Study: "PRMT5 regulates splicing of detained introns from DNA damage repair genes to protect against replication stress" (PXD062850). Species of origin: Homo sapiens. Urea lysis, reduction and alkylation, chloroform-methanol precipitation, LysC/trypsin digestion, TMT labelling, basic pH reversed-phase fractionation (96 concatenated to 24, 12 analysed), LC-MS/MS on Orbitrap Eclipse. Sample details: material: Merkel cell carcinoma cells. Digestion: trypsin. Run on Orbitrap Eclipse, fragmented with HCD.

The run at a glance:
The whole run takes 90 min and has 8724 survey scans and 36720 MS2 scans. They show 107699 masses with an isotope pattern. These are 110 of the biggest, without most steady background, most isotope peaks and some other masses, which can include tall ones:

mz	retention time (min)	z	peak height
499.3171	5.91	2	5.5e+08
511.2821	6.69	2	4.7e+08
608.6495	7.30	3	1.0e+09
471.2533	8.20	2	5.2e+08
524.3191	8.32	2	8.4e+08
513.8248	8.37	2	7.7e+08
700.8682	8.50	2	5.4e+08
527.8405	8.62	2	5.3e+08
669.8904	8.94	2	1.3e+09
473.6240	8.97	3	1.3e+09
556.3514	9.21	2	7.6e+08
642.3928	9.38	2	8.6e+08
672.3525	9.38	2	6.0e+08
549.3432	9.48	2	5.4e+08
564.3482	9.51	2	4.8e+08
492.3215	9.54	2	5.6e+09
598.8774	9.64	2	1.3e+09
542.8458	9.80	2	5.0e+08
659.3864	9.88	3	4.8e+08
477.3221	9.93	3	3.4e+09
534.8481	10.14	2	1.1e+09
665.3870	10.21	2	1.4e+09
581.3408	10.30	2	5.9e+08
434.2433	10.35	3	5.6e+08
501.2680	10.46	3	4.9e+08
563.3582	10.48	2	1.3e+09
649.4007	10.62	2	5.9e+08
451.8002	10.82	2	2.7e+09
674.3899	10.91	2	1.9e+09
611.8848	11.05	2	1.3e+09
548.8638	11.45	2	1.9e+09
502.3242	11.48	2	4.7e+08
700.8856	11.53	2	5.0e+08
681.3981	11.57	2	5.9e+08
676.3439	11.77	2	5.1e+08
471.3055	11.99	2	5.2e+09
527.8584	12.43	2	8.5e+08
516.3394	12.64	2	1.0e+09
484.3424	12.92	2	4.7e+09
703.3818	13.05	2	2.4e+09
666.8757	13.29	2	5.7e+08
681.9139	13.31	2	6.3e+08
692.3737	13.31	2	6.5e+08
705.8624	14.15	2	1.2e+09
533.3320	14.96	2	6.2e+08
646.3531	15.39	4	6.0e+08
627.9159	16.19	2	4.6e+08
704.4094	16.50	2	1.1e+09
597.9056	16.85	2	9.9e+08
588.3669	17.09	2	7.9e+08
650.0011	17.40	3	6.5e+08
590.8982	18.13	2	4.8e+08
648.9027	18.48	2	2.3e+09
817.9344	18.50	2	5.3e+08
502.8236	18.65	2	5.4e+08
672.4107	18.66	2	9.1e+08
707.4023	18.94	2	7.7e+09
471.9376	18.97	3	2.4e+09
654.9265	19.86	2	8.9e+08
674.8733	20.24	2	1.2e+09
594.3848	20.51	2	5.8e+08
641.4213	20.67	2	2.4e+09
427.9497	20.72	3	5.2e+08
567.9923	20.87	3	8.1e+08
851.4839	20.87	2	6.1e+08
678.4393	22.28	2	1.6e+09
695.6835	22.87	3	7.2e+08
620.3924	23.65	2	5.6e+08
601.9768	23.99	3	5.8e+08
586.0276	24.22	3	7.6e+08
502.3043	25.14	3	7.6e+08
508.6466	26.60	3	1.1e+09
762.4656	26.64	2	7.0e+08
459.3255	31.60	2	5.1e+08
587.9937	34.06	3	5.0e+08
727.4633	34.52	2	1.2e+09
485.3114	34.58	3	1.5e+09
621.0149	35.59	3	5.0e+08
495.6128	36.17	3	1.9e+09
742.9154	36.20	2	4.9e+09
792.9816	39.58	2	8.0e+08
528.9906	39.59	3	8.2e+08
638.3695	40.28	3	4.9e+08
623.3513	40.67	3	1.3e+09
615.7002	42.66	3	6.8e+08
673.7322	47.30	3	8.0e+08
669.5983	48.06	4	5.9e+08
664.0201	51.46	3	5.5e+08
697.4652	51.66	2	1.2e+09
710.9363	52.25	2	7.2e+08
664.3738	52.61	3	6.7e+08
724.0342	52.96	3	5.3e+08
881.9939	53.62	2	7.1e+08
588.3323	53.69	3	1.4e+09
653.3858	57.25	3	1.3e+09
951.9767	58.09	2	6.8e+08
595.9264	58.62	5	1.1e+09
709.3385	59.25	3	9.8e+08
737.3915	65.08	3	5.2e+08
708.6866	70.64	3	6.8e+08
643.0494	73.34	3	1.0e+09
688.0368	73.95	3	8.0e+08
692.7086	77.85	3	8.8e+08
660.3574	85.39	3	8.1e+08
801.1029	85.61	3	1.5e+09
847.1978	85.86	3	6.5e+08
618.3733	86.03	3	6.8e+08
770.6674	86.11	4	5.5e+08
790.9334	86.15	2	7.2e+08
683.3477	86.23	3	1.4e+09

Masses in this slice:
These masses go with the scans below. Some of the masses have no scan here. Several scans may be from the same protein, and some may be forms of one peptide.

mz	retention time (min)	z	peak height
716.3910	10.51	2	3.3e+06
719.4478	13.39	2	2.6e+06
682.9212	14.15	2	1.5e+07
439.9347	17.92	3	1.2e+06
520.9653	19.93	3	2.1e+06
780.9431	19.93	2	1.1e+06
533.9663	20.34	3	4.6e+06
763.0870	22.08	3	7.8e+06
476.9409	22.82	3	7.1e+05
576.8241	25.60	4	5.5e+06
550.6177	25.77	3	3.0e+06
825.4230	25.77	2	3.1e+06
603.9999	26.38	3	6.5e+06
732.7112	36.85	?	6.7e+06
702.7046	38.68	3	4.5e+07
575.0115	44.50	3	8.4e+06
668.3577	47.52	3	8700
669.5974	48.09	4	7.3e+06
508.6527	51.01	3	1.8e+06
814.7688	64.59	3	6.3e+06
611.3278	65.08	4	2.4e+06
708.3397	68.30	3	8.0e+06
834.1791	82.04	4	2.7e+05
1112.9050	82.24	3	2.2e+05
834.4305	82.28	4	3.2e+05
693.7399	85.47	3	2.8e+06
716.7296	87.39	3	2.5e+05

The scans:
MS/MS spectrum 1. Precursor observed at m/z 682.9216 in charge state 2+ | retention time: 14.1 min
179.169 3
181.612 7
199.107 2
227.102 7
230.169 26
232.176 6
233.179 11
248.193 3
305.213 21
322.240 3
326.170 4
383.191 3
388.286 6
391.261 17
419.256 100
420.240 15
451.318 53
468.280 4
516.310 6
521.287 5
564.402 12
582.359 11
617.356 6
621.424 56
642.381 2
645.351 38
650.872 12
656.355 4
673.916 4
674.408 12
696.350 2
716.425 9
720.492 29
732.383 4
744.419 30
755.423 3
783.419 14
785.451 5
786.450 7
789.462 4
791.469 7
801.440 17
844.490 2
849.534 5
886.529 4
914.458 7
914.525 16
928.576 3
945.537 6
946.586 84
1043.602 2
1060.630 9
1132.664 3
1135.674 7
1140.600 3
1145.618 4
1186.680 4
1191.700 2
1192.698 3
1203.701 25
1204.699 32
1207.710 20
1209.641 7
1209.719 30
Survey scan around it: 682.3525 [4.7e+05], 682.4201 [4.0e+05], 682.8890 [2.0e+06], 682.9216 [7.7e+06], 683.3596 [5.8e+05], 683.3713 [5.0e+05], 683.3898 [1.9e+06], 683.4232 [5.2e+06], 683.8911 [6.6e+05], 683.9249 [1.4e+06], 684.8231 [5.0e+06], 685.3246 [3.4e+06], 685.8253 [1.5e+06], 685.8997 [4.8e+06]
Interpretation: (tmtpro)-NPEVGLK(tmtpro) - confident
Fragment ions: 451.32 is y_1, 564.40 is y_2, 621.42 is y_3, 720.49 is y_4, 849.53 is y_5, 946.59 is y_6, 419.26 is b_1, 516.31 is b_2, 645.35 is b_3, 744.42 is b_4, 801.44 is b_5, 914.53 is b_6, 928.58 is y_6-H2O, 391.26 is a_1, 617.36 is a_3, 716.43 is a_4, 886.53 is a_6, 673.92 is prec-H2O^2, 674.41 is prec-NH3^2, 199.11 is internal PE-CO, 227.10 is internal PE, 326.17 is internal PEV, 383.19 is internal PEVG, 305.21 is cleaved tag

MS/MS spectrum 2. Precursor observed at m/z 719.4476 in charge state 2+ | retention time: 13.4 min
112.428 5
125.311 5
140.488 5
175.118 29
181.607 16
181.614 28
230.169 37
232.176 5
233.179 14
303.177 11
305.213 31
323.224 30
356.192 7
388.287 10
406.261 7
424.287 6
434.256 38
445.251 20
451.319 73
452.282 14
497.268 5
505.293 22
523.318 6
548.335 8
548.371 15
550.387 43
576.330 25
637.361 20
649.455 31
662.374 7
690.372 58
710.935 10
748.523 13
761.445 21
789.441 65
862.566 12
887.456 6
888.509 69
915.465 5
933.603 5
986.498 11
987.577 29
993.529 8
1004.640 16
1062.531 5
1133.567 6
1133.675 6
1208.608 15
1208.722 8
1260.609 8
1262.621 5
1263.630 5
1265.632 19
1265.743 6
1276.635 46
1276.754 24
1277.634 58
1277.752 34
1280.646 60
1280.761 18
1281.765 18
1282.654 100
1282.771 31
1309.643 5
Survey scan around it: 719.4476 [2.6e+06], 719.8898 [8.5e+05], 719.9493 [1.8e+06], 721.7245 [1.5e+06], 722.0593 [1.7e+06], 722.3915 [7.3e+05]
Interpretation: (tmtpro)-EAANVVVK(tmtpro) - confident
Fragment ions: 451.32 is y_1, 550.39 is y_2, 649.46 is y_3, 748.52 is y_4, 862.57 is y_5, 933.60 is y_6, 1004.64 is y_7, 434.26 is b_1, 505.29 is b_2, 576.33 is b_3, 690.37 is b_4, 789.44 is b_5, 888.51 is b_6, 987.58 is b_7, 406.26 is a_1, 548.34 is a_3, 662.37 is a_4, 761.45 is a_5, 710.94 is prec-NH3^2, 356.19 is internal AANV, 305.21 is cleaved tag
Looks chimeric with: (tmtpro)-FANLNEQAAR (2+), giving 175.12 is y_1, 445.25 is y_4, 523.32 is b_2, 637.36 is b_3, 915.47 is y_8, 986.50 is y_9, 993.53 is b_6

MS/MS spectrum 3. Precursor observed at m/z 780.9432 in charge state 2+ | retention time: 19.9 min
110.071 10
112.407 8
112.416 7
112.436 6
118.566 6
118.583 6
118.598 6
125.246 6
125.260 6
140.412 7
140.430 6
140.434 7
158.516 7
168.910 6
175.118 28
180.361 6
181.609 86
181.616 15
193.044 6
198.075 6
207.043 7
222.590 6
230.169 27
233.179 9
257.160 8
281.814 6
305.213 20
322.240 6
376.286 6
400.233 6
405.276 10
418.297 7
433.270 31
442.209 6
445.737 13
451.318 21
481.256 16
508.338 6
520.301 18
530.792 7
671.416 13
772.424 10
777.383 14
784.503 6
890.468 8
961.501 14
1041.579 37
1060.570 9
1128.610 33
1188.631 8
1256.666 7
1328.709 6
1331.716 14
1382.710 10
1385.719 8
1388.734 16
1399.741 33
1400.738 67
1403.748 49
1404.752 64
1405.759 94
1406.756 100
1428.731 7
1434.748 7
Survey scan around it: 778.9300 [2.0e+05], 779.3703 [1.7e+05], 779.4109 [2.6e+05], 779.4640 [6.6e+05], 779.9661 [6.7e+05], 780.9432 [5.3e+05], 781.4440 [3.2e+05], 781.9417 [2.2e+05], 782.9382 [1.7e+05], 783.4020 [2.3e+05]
Interpretation: (tmtpro)-QSPC(cam)IAVQVVR - confident
Fragment ions: 175.12 is y_1, 671.42 is y_6, 784.50 is y_7, 1041.58 is y_9, 1128.61 is y_10, 433.27 is b_1, 520.30 is b_2, 777.38 is b_4, 890.47 is b_5, 961.50 is b_6, 1060.57 is b_7, 1188.63 is b_8, 257.16 is y_2-NH3, 405.28 is a_1, 772.42 is prec-NH3^2, 442.21 is internal PC(cam)IA, 305.21 is cleaved tag

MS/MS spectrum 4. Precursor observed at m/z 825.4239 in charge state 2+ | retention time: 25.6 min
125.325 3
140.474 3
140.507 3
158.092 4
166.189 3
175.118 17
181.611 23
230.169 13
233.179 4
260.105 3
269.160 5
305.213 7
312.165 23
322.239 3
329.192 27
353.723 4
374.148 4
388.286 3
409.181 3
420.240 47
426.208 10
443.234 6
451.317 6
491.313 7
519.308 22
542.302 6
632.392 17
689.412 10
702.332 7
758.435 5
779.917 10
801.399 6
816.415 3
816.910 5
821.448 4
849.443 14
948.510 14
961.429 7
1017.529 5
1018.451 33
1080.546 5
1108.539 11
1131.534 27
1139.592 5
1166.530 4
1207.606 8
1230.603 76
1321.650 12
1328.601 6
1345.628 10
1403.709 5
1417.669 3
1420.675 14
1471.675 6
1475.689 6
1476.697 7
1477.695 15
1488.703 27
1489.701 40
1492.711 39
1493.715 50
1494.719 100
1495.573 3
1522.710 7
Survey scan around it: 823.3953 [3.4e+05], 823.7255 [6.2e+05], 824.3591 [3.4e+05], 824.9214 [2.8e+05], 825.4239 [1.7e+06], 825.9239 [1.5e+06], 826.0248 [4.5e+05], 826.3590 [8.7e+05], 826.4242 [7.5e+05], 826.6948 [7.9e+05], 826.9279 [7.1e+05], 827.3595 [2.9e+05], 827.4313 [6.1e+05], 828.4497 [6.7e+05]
Interpretation: (tmtpro)-DVLGC(cam)VC(cam)VNPGR - confident
Fragment ions: 175.12 is y_1, 329.19 is y_3, 443.23 is y_4, 542.30 is y_5, 702.33 is y_6, 801.40 is y_7, 961.43 is y_8, 1018.45 is y_9, 1131.53 is y_10, 1230.60 is y_11, 420.24 is b_1, 519.31 is b_2, 632.39 is b_3, 689.41 is b_4, 849.44 is b_5, 948.51 is b_6, 1108.54 is b_7, 1207.61 is b_8, 1321.65 is b_9, 158.09 is y_1-NH3, 312.17 is y_3-NH3, 426.21 is y_4-NH3, 491.31 is a_2, 821.45 is a_5, 1080.55 is a_7, 816.42 is prec-H2O^2, 816.91 is prec-NH3^2, 260.11 is internal C(cam)V, 374.15 is internal C(cam)VN, 305.21 is cleaved tag

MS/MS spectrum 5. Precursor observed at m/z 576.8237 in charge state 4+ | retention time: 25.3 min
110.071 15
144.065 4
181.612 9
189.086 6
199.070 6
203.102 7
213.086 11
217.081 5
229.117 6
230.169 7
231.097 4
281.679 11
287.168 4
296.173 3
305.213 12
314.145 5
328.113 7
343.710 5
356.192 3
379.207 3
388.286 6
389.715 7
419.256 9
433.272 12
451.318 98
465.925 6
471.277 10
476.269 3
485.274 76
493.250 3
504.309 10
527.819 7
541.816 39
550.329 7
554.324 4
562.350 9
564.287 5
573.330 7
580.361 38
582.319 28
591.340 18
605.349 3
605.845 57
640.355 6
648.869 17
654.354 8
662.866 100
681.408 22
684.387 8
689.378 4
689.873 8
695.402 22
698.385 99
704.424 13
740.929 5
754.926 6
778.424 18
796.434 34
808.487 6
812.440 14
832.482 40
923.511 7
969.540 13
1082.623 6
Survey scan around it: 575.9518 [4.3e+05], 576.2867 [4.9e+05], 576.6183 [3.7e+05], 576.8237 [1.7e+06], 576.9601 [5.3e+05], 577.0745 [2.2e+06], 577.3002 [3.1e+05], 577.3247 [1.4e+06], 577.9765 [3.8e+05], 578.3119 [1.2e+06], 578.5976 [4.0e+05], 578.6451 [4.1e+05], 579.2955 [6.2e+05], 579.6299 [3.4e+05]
Interpretation: (tmtpro)-QASIQHIQNAIDTEK(tmtpro) - confident
Fragment ions: 451.32 is y_1, 580.36 is y_2, 681.41 is y_3, 796.43 is y_4, 433.27 is b_1, 504.31 is b_2, 591.34 is b_3, 704.42 is b_4, 832.48 is b_5, 969.54 is b_6, 485.27 is b_6^2, 1082.62 is b_7, 541.82 is b_7^2, 605.85 is b_8^2, 662.87 is b_9^2, 698.39 is b_10^2, 754.93 is b_11^2, 812.44 is b_12^2, 562.35 is y_2-H2O, 281.68 is y_2-H2O^2, 778.42 is y_4-H2O, 389.72 is y_4-H2O^2, 573.33 is b_3-H2O, 476.27 is b_6-H2O^2, 654.35 is b_9-NH3^2, 689.38 is b_10-H2O^2, 689.87 is b_10-NH3^2, 189.09 is internal DT-CO, 199.07 is internal DT-H2O, 203.10 is internal TE-CO, 213.09 is internal TE-H2O, 217.08 is internal DT, 229.12 is internal ID, 231.10 is internal TE, 314.15 is internal QNA, 356.19 is internal IQN, 379.21 is internal IQH, 493.25 is internal HIQN, 110.07 is H immonium, 305.21 is cleaved tag

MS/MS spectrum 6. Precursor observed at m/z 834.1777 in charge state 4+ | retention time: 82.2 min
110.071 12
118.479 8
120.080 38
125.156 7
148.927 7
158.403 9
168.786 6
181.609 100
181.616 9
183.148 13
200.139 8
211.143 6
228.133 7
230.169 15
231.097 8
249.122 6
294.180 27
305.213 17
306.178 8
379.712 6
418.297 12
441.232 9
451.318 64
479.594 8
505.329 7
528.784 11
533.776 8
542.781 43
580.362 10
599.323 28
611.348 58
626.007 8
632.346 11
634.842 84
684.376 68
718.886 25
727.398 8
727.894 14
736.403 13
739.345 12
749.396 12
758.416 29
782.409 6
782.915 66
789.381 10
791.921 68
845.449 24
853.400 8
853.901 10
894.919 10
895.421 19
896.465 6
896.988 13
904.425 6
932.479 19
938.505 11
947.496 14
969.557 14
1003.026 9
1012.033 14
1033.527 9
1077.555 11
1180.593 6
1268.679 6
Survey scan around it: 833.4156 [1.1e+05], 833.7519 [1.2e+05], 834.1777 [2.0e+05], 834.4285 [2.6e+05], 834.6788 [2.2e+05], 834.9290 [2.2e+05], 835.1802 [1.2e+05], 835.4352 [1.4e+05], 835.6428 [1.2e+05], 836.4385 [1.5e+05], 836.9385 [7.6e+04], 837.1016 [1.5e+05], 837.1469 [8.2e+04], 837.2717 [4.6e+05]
Interpretation: (tmtpro)-ISPEDTHLAVSQPLTEMFTSSFC(cam)K(tmtpro) - confident
Fragment ions: 451.32 is y_1, 611.35 is y_2, 306.18 is y_2^2, 758.42 is y_3, 379.71 is y_3^2, 845.45 is y_4, 932.48 is y_5, 1033.53 is y_6, 1180.59 is y_7, 418.30 is b_1, 505.33 is b_2, 947.50 is b_6, 542.78 is b_7^2, 599.32 is b_8^2, 1268.68 is b_9, 634.84 is b_9^2, 684.38 is b_10^2, 727.89 is b_11^2, 791.92 is b_12^2, 896.99 is b_14^2, 1012.03 is b_16^2, 1077.56 is b_17^2, 533.78 is b_7-H2O^2, 718.89 is b_11-H2O^2, 782.92 is b_12-H2O^2, 938.51 is b_15-H2O^2, 1003.03 is b_16-H2O^2, 183.15 is internal PL-CO, 211.14 is internal PL, 231.10 is internal TE, 249.12 is internal FT, 441.23 is internal PLTE, 110.07 is H immonium, 120.08 is F immonium, 305.21 is cleaved tag

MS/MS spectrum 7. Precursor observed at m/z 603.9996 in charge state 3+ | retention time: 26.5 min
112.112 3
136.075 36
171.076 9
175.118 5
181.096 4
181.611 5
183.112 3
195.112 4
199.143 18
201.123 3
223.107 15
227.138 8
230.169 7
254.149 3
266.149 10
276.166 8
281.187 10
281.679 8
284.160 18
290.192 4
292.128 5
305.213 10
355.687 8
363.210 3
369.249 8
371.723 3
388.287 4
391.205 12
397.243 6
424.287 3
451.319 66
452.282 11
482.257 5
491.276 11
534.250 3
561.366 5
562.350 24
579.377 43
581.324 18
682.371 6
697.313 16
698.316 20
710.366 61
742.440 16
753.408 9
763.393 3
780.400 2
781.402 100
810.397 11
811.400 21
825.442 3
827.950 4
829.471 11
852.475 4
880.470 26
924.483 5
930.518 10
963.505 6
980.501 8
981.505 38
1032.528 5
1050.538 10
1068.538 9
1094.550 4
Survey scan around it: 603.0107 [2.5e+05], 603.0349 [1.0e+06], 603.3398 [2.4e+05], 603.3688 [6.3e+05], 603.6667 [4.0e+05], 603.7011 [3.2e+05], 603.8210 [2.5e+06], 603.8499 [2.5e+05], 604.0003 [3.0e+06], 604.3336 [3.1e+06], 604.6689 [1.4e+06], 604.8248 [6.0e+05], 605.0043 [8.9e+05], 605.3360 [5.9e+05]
Interpretation: (tmtpro)-FEEAVTSYQK(tmtpro) - confident
Fragment ions: 451.32 is y_1, 579.38 is y_2, 290.19 is y_2^2, 742.44 is y_3, 371.72 is y_3^2, 829.47 is y_4, 930.52 is y_5, 452.28 is b_1, 581.32 is b_2, 710.37 is b_3, 781.40 is b_4, 880.47 is b_5, 561.37 is y_2-H2O, 562.35 is y_2-NH3, 281.68 is y_2-NH3^2, 363.21 is y_3-NH3^2, 763.39 is b_4-H2O, 963.51 is b_6-H2O, 1050.54 is b_7-H2O, 424.29 is a_1, 682.37 is a_3, 753.41 is a_4, 852.48 is a_5, 183.11 is internal VT-H2O, 201.12 is internal VT, 292.13 is internal YQ, 136.08 is Y immonium, 305.21 is cleaved tag

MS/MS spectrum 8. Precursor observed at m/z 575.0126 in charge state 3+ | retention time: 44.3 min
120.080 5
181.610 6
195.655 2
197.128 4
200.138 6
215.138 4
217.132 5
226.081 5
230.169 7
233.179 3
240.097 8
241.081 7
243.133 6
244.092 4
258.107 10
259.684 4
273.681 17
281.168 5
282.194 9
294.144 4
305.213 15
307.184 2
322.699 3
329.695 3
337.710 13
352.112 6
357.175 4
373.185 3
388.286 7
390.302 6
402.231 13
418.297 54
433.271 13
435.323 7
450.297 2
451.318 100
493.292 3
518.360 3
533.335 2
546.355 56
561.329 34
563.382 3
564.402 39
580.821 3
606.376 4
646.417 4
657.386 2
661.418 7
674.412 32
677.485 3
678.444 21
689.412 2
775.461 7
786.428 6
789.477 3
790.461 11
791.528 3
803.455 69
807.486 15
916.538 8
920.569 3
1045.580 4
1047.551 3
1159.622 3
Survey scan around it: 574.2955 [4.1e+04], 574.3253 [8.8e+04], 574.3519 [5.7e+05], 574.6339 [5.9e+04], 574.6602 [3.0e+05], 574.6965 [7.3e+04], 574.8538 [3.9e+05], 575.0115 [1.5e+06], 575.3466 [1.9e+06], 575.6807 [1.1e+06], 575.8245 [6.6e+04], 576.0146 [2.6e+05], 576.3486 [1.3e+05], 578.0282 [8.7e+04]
Interpretation: (tmtpro)-LQQEIENLK(tmtpro) - leaning; alternatively (tmtpro)-LQQELENLK(tmtpro) - doubtful
These differ only by I and L, which have the same mass.
Fragment ions for the leading candidate: 451.32 is y_1, 564.40 is y_2, 678.44 is y_3, 807.49 is y_4, 920.57 is y_5, 418.30 is b_1, 546.36 is b_2, 674.41 is b_3, 803.46 is b_4, 916.54 is b_5, 1045.58 is b_6, 1159.62 is b_7, 661.42 is y_3-NH3, 789.48 is y_4-H2O, 790.46 is y_4-NH3, 580.82 is y_7-NH3^2, 657.39 is b_3-NH3, 786.43 is b_4-NH3, 390.30 is a_1, 518.36 is a_2, 646.42 is a_3, 775.46 is a_4, 215.14 is internal EI-CO, 226.08 is internal EN-H2O, 240.10 is internal QE-H2O, 243.13 is internal EI, 244.09 is internal EN, 258.11 is internal QE, 357.18 is internal IEN, 305.21 is cleaved tag

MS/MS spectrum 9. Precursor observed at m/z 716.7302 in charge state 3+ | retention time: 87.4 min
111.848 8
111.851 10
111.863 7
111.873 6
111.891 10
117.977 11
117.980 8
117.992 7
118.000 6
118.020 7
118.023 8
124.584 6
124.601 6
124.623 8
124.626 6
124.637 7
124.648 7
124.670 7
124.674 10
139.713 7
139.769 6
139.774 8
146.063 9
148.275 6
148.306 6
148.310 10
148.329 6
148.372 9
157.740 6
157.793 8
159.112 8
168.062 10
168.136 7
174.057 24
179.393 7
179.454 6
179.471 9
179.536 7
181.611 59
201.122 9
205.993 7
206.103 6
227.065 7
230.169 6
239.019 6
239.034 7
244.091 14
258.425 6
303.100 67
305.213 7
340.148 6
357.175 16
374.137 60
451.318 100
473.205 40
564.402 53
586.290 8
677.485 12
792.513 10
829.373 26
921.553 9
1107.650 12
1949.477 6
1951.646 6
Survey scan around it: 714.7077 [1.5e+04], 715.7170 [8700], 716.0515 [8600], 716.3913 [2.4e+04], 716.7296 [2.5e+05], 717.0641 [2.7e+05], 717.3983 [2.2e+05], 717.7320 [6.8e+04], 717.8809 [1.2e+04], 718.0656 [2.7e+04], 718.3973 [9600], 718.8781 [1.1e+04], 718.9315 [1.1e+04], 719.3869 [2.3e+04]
Interpretation: (ac)-MEAVLNELVSVEDLLK(tmtpro) - confident
Fragment ions: 451.32 is y_1, 564.40 is y_2, 677.49 is y_3, 792.51 is y_4, 921.55 is y_5, 1107.65 is y_7, 174.06 is b_1, 303.10 is b_2, 374.14 is b_3, 473.21 is b_4, 586.29 is b_5, 829.37 is b_7, 146.06 is a_1, 244.09 is internal NE, 357.18 is internal LNE, 305.21 is cleaved tag

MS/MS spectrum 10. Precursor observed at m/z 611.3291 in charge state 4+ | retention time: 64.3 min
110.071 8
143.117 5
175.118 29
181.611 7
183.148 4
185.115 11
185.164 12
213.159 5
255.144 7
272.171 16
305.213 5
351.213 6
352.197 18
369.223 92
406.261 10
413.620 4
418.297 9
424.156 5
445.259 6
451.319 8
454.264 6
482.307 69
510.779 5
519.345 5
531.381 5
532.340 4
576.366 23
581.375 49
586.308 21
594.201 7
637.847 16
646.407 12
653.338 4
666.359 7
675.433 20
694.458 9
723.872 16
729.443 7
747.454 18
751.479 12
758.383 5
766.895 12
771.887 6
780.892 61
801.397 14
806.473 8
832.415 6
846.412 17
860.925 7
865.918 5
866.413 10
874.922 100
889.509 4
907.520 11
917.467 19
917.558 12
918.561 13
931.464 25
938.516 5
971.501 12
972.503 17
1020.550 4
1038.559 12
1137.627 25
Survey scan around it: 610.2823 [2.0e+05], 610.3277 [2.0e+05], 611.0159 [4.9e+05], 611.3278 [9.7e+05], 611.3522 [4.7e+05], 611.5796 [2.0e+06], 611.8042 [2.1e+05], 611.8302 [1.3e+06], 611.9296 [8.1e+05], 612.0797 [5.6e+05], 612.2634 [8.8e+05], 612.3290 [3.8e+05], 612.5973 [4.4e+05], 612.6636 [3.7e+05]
Interpretation: (tmtpro)-TIGVMTMVHGDNMGLVLPPR - confident
Fragment ions: 175.12 is y_1, 272.17 is y_2, 369.22 is y_3, 185.12 is y_3^2, 482.31 is y_4, 581.38 is y_5, 694.46 is y_6, 751.48 is y_7, 653.34 is y_12^2, 406.26 is b_1, 519.35 is b_2, 576.37 is b_3, 675.43 is b_4, 806.47 is b_5, 907.52 is b_6, 1038.56 is b_7, 1137.63 is b_8, 637.85 is b_9^2, 666.36 is b_10^2, 723.87 is b_11^2, 780.89 is b_12^2, 846.41 is b_13^2, 874.92 is b_14^2, 931.46 is b_15^2, 255.14 is y_2-NH3, 351.21 is y_3-H2O, 352.20 is y_3-NH3, 889.51 is b_6-H2O, 1020.55 is b_7-H2O, 771.89 is b_12-H2O^2, 865.92 is b_14-H2O^2, 866.41 is b_14-NH3^2, 185.16 is internal LV-CO, 213.16 is internal LV, 424.16 is internal HGDN, 110.07 is H immonium, 305.21 is cleaved tag

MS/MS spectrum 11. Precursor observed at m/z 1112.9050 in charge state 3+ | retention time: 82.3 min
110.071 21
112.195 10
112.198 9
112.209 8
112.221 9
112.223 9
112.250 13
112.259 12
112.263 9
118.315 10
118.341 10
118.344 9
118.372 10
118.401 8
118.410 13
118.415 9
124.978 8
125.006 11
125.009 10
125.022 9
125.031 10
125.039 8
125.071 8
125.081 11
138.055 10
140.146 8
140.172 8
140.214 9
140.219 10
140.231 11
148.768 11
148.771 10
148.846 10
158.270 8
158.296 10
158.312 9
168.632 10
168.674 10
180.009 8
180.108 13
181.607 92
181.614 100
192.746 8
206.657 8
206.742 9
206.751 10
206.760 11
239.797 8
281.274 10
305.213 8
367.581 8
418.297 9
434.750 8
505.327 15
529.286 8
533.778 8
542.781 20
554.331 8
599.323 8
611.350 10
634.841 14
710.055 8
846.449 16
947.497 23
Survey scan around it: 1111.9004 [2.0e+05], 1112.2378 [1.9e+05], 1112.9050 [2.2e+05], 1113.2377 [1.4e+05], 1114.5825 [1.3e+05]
Interpretation: (tmtpro)-ISPEDTHLAVSQPLTEMFTSSFC(cam)K(tmtpro) via the M+3 peak - fairly confident
Fragment ions: 611.35 is y_2, 418.30 is b_1, 505.33 is b_2, 846.45 is b_5, 947.50 is b_6, 542.78 is b_7^2, 599.32 is b_8^2, 634.84 is b_9^2, 533.78 is b_7-H2O^2, 110.07 is H immonium, 305.21 is cleaved tag

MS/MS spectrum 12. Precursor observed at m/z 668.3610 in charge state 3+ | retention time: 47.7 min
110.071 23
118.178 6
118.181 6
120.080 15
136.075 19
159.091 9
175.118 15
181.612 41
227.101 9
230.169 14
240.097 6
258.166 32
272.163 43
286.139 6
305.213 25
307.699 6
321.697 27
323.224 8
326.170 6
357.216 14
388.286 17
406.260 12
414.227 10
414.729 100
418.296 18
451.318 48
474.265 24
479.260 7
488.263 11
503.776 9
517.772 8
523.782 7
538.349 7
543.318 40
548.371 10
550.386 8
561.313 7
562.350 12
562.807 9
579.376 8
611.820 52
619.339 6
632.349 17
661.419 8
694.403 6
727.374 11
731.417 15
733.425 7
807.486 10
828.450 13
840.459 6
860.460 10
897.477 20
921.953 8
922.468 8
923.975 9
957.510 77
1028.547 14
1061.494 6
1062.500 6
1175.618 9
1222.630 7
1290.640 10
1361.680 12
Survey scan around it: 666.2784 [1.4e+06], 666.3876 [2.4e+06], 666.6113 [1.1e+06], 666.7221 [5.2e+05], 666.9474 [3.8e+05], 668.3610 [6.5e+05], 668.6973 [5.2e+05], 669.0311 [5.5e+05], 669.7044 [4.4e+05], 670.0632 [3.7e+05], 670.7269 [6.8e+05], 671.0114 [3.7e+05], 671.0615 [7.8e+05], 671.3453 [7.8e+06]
Interpretation: (tmtpro)-THVADFAPEVAWVTR - confident
Fragment ions: 175.12 is y_1, 561.31 is y_4, 632.35 is y_5, 731.42 is y_6, 860.46 is y_7, 957.51 is y_8, 479.26 is y_8^2, 1028.55 is y_9, 1175.62 is y_10, 1290.64 is y_11, 1361.68 is y_12, 406.26 is b_1, 543.32 is b_2, 272.16 is b_2^2, 321.70 is b_3^2, 357.22 is b_4^2, 828.45 is b_5, 414.73 is b_5^2, 488.26 is b_6^2, 523.78 is b_7^2, 227.10 is internal PE, 286.14 is internal VAD, 326.17 is internal PEV, 110.07 is H immonium, 120.08 is F immonium, 159.09 is W immonium, 305.21 is cleaved tag

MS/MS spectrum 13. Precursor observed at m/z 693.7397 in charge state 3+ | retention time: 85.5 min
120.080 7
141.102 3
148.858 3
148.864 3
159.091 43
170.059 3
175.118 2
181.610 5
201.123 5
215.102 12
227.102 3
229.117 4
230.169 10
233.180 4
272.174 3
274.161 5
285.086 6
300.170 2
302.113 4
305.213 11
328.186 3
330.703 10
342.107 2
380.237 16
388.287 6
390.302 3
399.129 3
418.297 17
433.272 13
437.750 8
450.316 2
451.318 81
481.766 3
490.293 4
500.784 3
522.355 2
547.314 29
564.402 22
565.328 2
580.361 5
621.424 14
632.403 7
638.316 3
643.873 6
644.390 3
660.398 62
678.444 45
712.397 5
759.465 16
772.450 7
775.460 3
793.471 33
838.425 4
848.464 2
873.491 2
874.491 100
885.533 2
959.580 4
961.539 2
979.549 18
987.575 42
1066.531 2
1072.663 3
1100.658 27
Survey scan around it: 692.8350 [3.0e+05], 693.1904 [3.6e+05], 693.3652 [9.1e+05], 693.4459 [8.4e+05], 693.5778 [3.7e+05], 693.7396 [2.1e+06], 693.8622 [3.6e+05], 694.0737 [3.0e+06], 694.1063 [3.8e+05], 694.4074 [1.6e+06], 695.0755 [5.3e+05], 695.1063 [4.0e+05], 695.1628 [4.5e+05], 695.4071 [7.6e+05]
Interpretation: (tmtpro)-QGGLVDLLWDGGLK(tmtpro) - confident
Fragment ions: 451.32 is y_1, 564.40 is y_2, 621.42 is y_3, 678.44 is y_4, 793.47 is y_5, 979.55 is y_6, 433.27 is b_1, 490.29 is b_2, 547.31 is b_3, 660.40 is b_4, 759.47 is b_5, 874.49 is b_6, 987.58 is b_7, 1100.66 is b_8, 775.46 is y_5-H2O, 961.54 is y_6-H2O, 481.77 is y_6-NH3^2, 632.40 is a_4, 959.58 is a_7, 1072.66 is a_8, 201.12 is internal DL-CO, 215.10 is internal VD, 229.12 is internal DL, 272.17 is internal LW-CO, 300.17 is internal LW, 302.11 is internal WD, 328.19 is internal LVD, 159.09 is W immonium, 305.21 is cleaved tag

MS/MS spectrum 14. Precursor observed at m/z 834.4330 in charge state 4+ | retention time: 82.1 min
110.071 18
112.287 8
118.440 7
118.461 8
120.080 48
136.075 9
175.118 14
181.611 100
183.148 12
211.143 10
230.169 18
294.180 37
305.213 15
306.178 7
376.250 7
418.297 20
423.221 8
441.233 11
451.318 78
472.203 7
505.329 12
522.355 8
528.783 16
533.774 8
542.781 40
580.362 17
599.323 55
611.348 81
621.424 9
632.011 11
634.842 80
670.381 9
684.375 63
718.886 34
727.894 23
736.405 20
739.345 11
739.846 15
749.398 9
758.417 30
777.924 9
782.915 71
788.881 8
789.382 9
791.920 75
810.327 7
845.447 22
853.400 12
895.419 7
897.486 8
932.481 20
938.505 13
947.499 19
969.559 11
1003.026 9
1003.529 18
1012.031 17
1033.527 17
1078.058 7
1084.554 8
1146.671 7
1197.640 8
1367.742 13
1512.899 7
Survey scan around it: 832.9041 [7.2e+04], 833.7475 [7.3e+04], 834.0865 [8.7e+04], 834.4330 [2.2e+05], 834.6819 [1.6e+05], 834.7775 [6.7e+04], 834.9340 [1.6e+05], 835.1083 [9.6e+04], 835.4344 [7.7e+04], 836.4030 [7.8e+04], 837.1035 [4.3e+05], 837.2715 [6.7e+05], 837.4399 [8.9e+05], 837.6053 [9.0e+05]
Interpretation: (tmtpro)-ISPEDTHLAVSQPLTEMFTSSFC(cam)K(tmtpro) via the M+1 peak - confident
Fragment ions: 451.32 is y_1, 611.35 is y_2, 306.18 is y_2^2, 758.42 is y_3, 845.45 is y_4, 932.48 is y_5, 1033.53 is y_6, 418.30 is b_1, 505.33 is b_2, 947.50 is b_6, 1084.55 is b_7, 542.78 is b_7^2, 1197.64 is b_8, 599.32 is b_8^2, 634.84 is b_9^2, 1367.74 is b_10, 684.38 is b_10^2, 727.89 is b_11^2, 791.92 is b_12^2, 1012.03 is b_16^2, 533.77 is b_7-H2O^2, 718.89 is b_11-H2O^2, 782.92 is b_12-H2O^2, 938.51 is b_15-H2O^2, 1003.03 is b_16-H2O^2, 1003.53 is b_16-NH3^2, 183.15 is internal PL-CO, 211.14 is internal PL, 441.23 is internal PLTE, 110.07 is H immonium, 120.08 is F immonium, 305.21 is cleaved tag

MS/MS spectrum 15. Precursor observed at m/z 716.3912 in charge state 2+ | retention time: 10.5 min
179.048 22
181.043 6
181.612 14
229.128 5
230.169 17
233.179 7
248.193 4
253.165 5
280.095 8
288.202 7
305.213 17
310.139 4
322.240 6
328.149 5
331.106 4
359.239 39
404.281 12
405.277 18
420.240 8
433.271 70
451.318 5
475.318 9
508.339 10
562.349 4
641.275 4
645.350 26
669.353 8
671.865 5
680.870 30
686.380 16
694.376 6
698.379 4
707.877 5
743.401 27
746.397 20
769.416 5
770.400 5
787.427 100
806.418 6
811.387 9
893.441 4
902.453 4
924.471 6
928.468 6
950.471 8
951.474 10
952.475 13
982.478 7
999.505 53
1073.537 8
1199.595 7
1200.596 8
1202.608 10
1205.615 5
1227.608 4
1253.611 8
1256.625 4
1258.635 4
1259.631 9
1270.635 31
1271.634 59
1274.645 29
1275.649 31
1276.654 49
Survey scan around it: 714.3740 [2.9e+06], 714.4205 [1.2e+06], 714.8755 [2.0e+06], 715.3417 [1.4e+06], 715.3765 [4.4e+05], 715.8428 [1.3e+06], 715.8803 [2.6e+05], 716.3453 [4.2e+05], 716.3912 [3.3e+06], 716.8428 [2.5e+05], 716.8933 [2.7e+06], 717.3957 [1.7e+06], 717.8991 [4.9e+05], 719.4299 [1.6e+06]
Interpretation: (tmtpro)-QPDTPTELRA - confident
Fragment ions: 359.24 is y_3, 686.38 is y_6, 787.43 is y_7, 902.45 is y_8, 999.51 is y_9, 433.27 is b_1, 645.35 is b_3, 746.40 is b_4, 1073.54 is b_7, 671.87 is b_9^2, 229.13 is y_2-NH3, 669.35 is y_6-NH3, 769.42 is y_7-H2O, 770.40 is y_7-NH3, 982.48 is y_9-NH3, 405.28 is a_1, 707.88 is prec-NH3^2, 310.14 is internal PTE-H2O, 328.15 is internal PTE, 641.28 is internal PDTPTE, 305.21 is cleaved tag

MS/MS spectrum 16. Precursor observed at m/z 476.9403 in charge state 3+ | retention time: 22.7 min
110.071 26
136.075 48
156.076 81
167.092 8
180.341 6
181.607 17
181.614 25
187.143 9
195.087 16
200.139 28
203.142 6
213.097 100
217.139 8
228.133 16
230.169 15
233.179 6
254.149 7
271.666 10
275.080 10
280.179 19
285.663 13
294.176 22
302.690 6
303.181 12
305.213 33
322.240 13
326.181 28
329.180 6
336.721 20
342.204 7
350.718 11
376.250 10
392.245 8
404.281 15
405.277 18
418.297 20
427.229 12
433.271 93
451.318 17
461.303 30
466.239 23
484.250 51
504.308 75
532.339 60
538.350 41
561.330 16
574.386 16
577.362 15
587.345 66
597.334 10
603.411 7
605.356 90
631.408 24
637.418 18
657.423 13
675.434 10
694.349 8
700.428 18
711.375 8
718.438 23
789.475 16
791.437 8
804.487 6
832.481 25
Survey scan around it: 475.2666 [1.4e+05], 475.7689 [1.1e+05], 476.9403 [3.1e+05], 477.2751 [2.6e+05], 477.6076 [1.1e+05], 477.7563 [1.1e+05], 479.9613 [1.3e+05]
Interpretation: (tmtpro)-QATINIGTIGH - confident
Fragment ions: 156.08 is y_1, 213.10 is y_2, 326.18 is y_3, 427.23 is y_4, 484.25 is y_5, 597.33 is y_6, 711.38 is y_7, 433.27 is b_1, 504.31 is b_2, 605.36 is b_3, 718.44 is b_4, 832.48 is b_5, 195.09 is y_2-H2O, 466.24 is y_5-H2O, 694.35 is y_7-NH3, 587.35 is b_3-H2O, 700.43 is b_4-H2O, 405.28 is a_1, 577.36 is a_3, 804.49 is a_5, 200.14 is internal IN-CO, 228.13 is internal IN, 329.18 is internal TIN, 110.07 is H immonium, 305.21 is cleaved tag

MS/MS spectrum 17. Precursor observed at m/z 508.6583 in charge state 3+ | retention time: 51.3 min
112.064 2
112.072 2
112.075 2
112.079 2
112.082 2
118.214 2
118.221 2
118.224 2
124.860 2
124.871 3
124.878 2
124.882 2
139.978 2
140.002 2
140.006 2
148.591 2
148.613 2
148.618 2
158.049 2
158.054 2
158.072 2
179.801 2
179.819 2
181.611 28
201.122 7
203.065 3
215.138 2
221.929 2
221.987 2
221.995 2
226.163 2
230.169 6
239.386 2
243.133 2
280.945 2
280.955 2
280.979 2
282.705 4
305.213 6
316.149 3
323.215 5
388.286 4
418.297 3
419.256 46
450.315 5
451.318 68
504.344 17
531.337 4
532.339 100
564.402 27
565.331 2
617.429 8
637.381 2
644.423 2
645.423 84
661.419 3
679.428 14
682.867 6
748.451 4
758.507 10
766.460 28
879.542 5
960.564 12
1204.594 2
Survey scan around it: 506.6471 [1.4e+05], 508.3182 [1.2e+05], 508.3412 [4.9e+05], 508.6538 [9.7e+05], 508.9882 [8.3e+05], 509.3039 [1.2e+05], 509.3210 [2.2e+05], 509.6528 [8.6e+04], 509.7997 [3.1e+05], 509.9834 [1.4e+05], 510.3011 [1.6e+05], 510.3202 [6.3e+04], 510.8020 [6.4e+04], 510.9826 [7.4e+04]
Interpretation: (tmtpro)-NLLISDLK(tmtpro) - confident
Fragment ions: 451.32 is y_1, 226.16 is y_1^2, 564.40 is y_2, 282.71 is y_2^2, 679.43 is y_3, 766.46 is y_4, 879.54 is y_5, 419.26 is b_1, 532.34 is b_2, 645.42 is b_3, 758.51 is b_4, 960.56 is b_6, 661.42 is y_3-H2O, 748.45 is y_4-H2O, 504.34 is a_2, 617.43 is a_3, 201.12 is internal IS, 203.07 is internal SD, 316.15 is internal ISD, 305.21 is cleaved tag

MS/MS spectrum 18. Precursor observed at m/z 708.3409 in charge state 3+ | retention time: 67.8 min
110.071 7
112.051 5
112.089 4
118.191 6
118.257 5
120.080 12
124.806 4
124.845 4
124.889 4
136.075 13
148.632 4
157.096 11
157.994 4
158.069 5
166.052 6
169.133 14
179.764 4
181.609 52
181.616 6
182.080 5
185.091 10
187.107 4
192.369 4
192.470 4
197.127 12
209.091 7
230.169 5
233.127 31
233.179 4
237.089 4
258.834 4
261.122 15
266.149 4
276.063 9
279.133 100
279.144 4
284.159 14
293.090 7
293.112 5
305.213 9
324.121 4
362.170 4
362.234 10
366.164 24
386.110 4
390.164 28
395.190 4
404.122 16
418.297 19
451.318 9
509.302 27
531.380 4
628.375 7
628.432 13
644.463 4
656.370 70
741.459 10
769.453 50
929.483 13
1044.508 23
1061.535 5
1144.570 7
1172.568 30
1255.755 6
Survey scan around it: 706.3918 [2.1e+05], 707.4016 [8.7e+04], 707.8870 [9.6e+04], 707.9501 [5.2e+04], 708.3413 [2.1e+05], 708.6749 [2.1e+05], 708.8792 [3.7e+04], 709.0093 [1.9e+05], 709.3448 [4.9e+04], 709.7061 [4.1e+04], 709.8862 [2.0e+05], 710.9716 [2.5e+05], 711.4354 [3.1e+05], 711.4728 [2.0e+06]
Interpretation: (tmtpro)-GFFIC(cam)DQPYEPVSPY - confident
Fragment ions: 182.08 is y_1, 279.13 is y_2, 366.16 is y_3, 362.23 is b_1, 509.30 is b_2, 656.37 is b_3, 769.45 is b_4, 929.48 is b_5, 1044.51 is b_6, 1172.57 is b_7, 261.12 is y_2-H2O, 628.38 is a_3, 741.46 is a_4, 1144.57 is a_7, 157.10 is internal SP-CO, 169.13 is internal PV-CO, 185.09 is internal SP, 187.11 is internal VS, 197.13 is internal PV, 266.15 is internal PVS-H2O, 276.06 is internal C(cam)D, 284.16 is internal PVS, 293.11 is internal YE, 390.16 is internal PYE, 404.12 is internal C(cam)DQ, 120.08 is F immonium, 136.08 is Y immonium, 305.21 is cleaved tag

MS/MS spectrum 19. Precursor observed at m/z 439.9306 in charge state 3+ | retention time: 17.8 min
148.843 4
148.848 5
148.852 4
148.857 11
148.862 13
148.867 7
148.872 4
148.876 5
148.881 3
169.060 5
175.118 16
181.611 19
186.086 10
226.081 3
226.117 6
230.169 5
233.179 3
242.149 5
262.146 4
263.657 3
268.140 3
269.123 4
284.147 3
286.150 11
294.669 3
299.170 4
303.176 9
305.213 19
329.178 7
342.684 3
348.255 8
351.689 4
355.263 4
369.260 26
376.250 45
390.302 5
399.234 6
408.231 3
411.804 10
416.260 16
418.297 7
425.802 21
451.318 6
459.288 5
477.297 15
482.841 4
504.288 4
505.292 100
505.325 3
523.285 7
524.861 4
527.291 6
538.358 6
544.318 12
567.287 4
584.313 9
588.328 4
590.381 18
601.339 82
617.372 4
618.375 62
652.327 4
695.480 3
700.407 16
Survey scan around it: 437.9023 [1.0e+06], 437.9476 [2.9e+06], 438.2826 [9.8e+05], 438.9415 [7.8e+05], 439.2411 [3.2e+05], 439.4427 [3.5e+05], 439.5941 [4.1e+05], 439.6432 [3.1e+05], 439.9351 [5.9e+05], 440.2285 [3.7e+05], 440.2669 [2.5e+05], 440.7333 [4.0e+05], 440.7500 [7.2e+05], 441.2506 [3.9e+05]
Interpretation: (tmtpro)-AELVGQLQR - confident
Fragment ions: 175.12 is y_1, 303.18 is y_2, 416.26 is y_3, 544.32 is y_4, 601.34 is y_5, 700.41 is y_6, 376.25 is b_1, 505.29 is b_2, 618.38 is b_3, 286.15 is y_2-NH3, 399.23 is y_3-NH3, 527.29 is y_4-NH3, 584.31 is y_5-NH3, 348.26 is a_1, 477.30 is a_2, 590.38 is a_3, 186.09 is internal GQ, 242.15 is internal QL, 299.17 is internal GQL, 305.21 is cleaved tag

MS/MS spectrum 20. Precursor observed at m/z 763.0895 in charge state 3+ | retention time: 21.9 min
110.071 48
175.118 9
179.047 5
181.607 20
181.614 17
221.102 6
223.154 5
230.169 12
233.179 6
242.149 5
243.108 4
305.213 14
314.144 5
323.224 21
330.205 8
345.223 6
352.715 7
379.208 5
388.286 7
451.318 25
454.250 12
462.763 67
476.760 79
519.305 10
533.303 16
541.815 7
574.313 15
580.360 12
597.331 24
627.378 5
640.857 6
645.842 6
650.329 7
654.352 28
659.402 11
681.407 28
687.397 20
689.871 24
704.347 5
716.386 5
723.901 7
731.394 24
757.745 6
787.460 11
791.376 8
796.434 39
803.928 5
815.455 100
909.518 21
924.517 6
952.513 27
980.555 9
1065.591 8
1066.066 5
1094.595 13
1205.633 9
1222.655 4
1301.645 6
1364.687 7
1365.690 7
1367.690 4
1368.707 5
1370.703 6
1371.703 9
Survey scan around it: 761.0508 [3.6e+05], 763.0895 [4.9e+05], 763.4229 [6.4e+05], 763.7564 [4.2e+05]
Against scan 5, the neutral mass is about 17.02 Da lighter. Recurring here: scan 5's y_1, y_2, y_3 and y_4. Shifted by that mass, divided by the ion's charge: that scan's b_3 to 574.31, b_4 to 687.40, b_5 to 815.46, b_6 to 952.51, b_6^2 to 476.76.
Interpretation: (tmtpro)-Q(-nh3)ASIQHIQNAIDTEK(tmtpro) - leaning; alternatively (tmtpro)-QASIQ(-nh3)HIQNAIDTEK(tmtpro) - doubtful
Too few site-determining ions to place the modification firmly.
Fragment ions for the leading candidate: 451.32 is y_1, 580.36 is y_2, 681.41 is y_3, 796.43 is y_4, 909.52 is y_5, 980.56 is y_6, 1094.60 is y_7, 1222.66 is y_8, 574.31 is b_3, 687.40 is b_4, 815.46 is b_5, 952.51 is b_6, 476.76 is b_6^2, 1065.59 is b_7, 533.30 is b_7^2, 597.33 is b_8^2, 654.35 is b_9^2, 689.87 is b_10^2, 803.93 is b_12^2, 1205.63 is y_8-NH3, 645.84 is b_9-NH3^2, 659.40 is a_4, 787.46 is a_5, 924.52 is a_6, 242.15 is internal IQ, 243.11 is internal QN, 314.14 is internal QNA, 379.21 is internal IQH, 110.07 is H immonium, 305.21 is cleaved tag

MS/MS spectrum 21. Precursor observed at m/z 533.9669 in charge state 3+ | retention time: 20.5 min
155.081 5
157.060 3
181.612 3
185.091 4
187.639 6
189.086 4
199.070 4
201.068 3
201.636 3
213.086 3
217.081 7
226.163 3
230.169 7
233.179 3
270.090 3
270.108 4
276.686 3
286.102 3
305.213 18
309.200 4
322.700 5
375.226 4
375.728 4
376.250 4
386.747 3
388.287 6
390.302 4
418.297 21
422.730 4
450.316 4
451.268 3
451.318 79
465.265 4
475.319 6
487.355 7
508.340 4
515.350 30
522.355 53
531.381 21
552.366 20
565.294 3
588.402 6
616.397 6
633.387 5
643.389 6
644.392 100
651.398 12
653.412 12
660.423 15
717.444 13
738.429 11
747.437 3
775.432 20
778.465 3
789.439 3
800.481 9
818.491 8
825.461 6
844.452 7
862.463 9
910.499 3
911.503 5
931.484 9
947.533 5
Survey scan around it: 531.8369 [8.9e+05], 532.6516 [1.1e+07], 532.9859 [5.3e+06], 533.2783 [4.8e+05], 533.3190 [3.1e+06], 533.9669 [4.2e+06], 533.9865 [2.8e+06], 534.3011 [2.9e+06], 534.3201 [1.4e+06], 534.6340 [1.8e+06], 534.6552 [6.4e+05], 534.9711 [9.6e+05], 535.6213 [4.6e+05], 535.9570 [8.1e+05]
Interpretation: (tmtpro)-PLEMSSEAK(tmtpro) - fairly confident
Fragment ions: 451.32 is y_1, 226.16 is y_1^2, 522.36 is y_2, 651.40 is y_3, 738.43 is y_4, 825.46 is y_5, 515.35 is b_2, 644.39 is b_3, 775.43 is b_4, 862.46 is b_5, 633.39 is y_3-H2O, 844.45 is b_5-H2O, 931.48 is b_6-H2O, 487.36 is a_2, 616.40 is a_3, 747.44 is a_4, 189.09 is internal SE-CO, 199.07 is internal SE-H2O, 217.08 is internal SE, 305.21 is cleaved tag

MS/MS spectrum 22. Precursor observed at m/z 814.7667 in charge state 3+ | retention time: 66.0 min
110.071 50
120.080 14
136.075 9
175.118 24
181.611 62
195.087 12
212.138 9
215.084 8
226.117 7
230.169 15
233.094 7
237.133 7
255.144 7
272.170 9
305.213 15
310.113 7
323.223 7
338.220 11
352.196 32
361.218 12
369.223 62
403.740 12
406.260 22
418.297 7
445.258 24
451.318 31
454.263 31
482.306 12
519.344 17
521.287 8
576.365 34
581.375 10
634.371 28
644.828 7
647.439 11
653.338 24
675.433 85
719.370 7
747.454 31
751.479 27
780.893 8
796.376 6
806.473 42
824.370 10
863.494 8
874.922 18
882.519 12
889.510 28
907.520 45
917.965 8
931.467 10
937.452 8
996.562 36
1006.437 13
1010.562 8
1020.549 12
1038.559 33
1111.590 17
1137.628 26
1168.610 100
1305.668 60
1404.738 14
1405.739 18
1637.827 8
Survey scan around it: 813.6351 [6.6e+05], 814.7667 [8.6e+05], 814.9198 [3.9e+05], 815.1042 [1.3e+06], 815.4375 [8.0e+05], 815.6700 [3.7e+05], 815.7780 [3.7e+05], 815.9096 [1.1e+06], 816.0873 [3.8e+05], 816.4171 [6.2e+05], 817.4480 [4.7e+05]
Same neutral mass as scan 10, at another charge, but 2 min later. Recurring here: that scan's b_15^2, y_1, y_2, y_3, y_4, y_5, y_7 and y_12^2.
Interpretation: (tmtpro)-TIGVMTMVHGDNMGLVLPPR - confident
Fragment ions: 175.12 is y_1, 272.17 is y_2, 369.22 is y_3, 482.31 is y_4, 581.38 is y_5, 751.48 is y_7, 882.52 is y_8, 996.56 is y_9, 1111.59 is y_10, 1168.61 is y_11, 1305.67 is y_12, 653.34 is y_12^2, 1404.74 is y_13, 406.26 is b_1, 519.34 is b_2, 576.37 is b_3, 675.43 is b_4, 806.47 is b_5, 907.52 is b_6, 1038.56 is b_7, 1137.63 is b_8, 780.89 is b_12^2, 874.92 is b_14^2, 931.47 is b_15^2, 255.14 is y_2-NH3, 352.20 is y_3-NH3, 644.83 is y_12-NH3^2, 889.51 is b_6-H2O, 1020.55 is b_7-H2O, 647.44 is a_4, 1010.56 is a_7, 195.09 is internal HG, 215.08 is internal MT-H2O, 233.09 is internal MT, 237.13 is internal VH, 310.11 is internal HGD, 110.07 is H immonium, 305.21 is cleaved tag, 1405.74 is y_13+i

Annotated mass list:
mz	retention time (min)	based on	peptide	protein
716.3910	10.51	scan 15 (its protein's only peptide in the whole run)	(tmtpro)-QPDTPTELRA	GSTZ1 (rests on one peptide)
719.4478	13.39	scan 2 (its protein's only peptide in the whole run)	(tmtpro)-EAANVVVK(tmtpro)	RECQL5 (rests on one peptide)
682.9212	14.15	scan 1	(tmtpro)-NPEVGLK(tmtpro)	EPRS1
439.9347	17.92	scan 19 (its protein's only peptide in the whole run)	(tmtpro)-AELVGQLQR	LHPP (rests on one peptide)
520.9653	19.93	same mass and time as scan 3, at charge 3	(tmtpro)-QSPC(cam)IAVQVVR	POLA2
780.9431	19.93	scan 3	(tmtpro)-QSPC(cam)IAVQVVR	POLA2
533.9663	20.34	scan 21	(tmtpro)-PLEMSSEAK(tmtpro)	-
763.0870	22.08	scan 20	(tmtpro)-Q(-nh3)ASIQHIQNAIDTEK(tmtpro) (uncertain)	ATP5PB, if the peptide is right
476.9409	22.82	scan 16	(tmtpro)-QATINIGTIGH	EIF2S3B (or a close relative)
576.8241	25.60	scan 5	(tmtpro)-QASIQHIQNAIDTEK(tmtpro)	ATP5PB
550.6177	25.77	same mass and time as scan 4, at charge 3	(tmtpro)-DVLGC(cam)VC(cam)VNPGR	POLA2
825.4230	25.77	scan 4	(tmtpro)-DVLGC(cam)VC(cam)VNPGR	POLA2
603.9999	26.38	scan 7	(tmtpro)-FEEAVTSYQK(tmtpro)	SGTB
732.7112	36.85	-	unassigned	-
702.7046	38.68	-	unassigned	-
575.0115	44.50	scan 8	(tmtpro)-LQQEIENLK(tmtpro) (I or L uncertain)	CCDC93 (or a close relative)
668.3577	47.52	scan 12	(tmtpro)-THVADFAPEVAWVTR	EPRS1
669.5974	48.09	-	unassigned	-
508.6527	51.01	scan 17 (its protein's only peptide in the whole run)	(tmtpro)-NLLISDLK(tmtpro)	NOL4 (rests on one peptide)
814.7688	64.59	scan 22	(tmtpro)-TIGVMTMVHGDNMGLVLPPR	EPRS1
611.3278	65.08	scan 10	(tmtpro)-TIGVMTMVHGDNMGLVLPPR	EPRS1
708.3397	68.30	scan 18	(tmtpro)-GFFIC(cam)DQPYEPVSPY	EPRS1
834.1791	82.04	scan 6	(tmtpro)-ISPEDTHLAVSQPLTEMFTSSFC(cam)K(tmtpro)	SGTB
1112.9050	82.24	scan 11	(tmtpro)-ISPEDTHLAVSQPLTEMFTSSFC(cam)K(tmtpro) via the M+3 peak	SGTB
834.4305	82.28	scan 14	(tmtpro)-ISPEDTHLAVSQPLTEMFTSSFC(cam)K(tmtpro) via the M+1 peak	SGTB
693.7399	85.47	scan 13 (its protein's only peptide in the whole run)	(tmtpro)-QGGLVDLLWDGGLK(tmtpro)	GPAT4 (rests on one peptide)
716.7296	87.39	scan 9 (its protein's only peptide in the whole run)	(ac)-MEAVLNELVSVEDLLK(tmtpro)	FIS1 (rests on one peptide)

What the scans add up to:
- Scans 1, 10, 12, 18 and 22: 4 peptides of Bifunctional glutamate/proline--tRNA ligase (EPRS1, P07814). These scans cover residues 536-542, 676-690, 1092-1106 and 1279-1298 of its 1512 residues.
- Scans 3 and 4: 2 peptides of DNA polymerase alpha subunit B (POLA2, Q14181). These scans cover residues 550-561 and 587-597 of its 598 residues.
- Scans 6, 7, 11 and 14: 2 peptides of Small glutamine-rich tetratricopeptide repeat-containing protein beta (SGTB, Q96EQ0). These scans cover residues 45-68 and 169-178 of its 304 residues.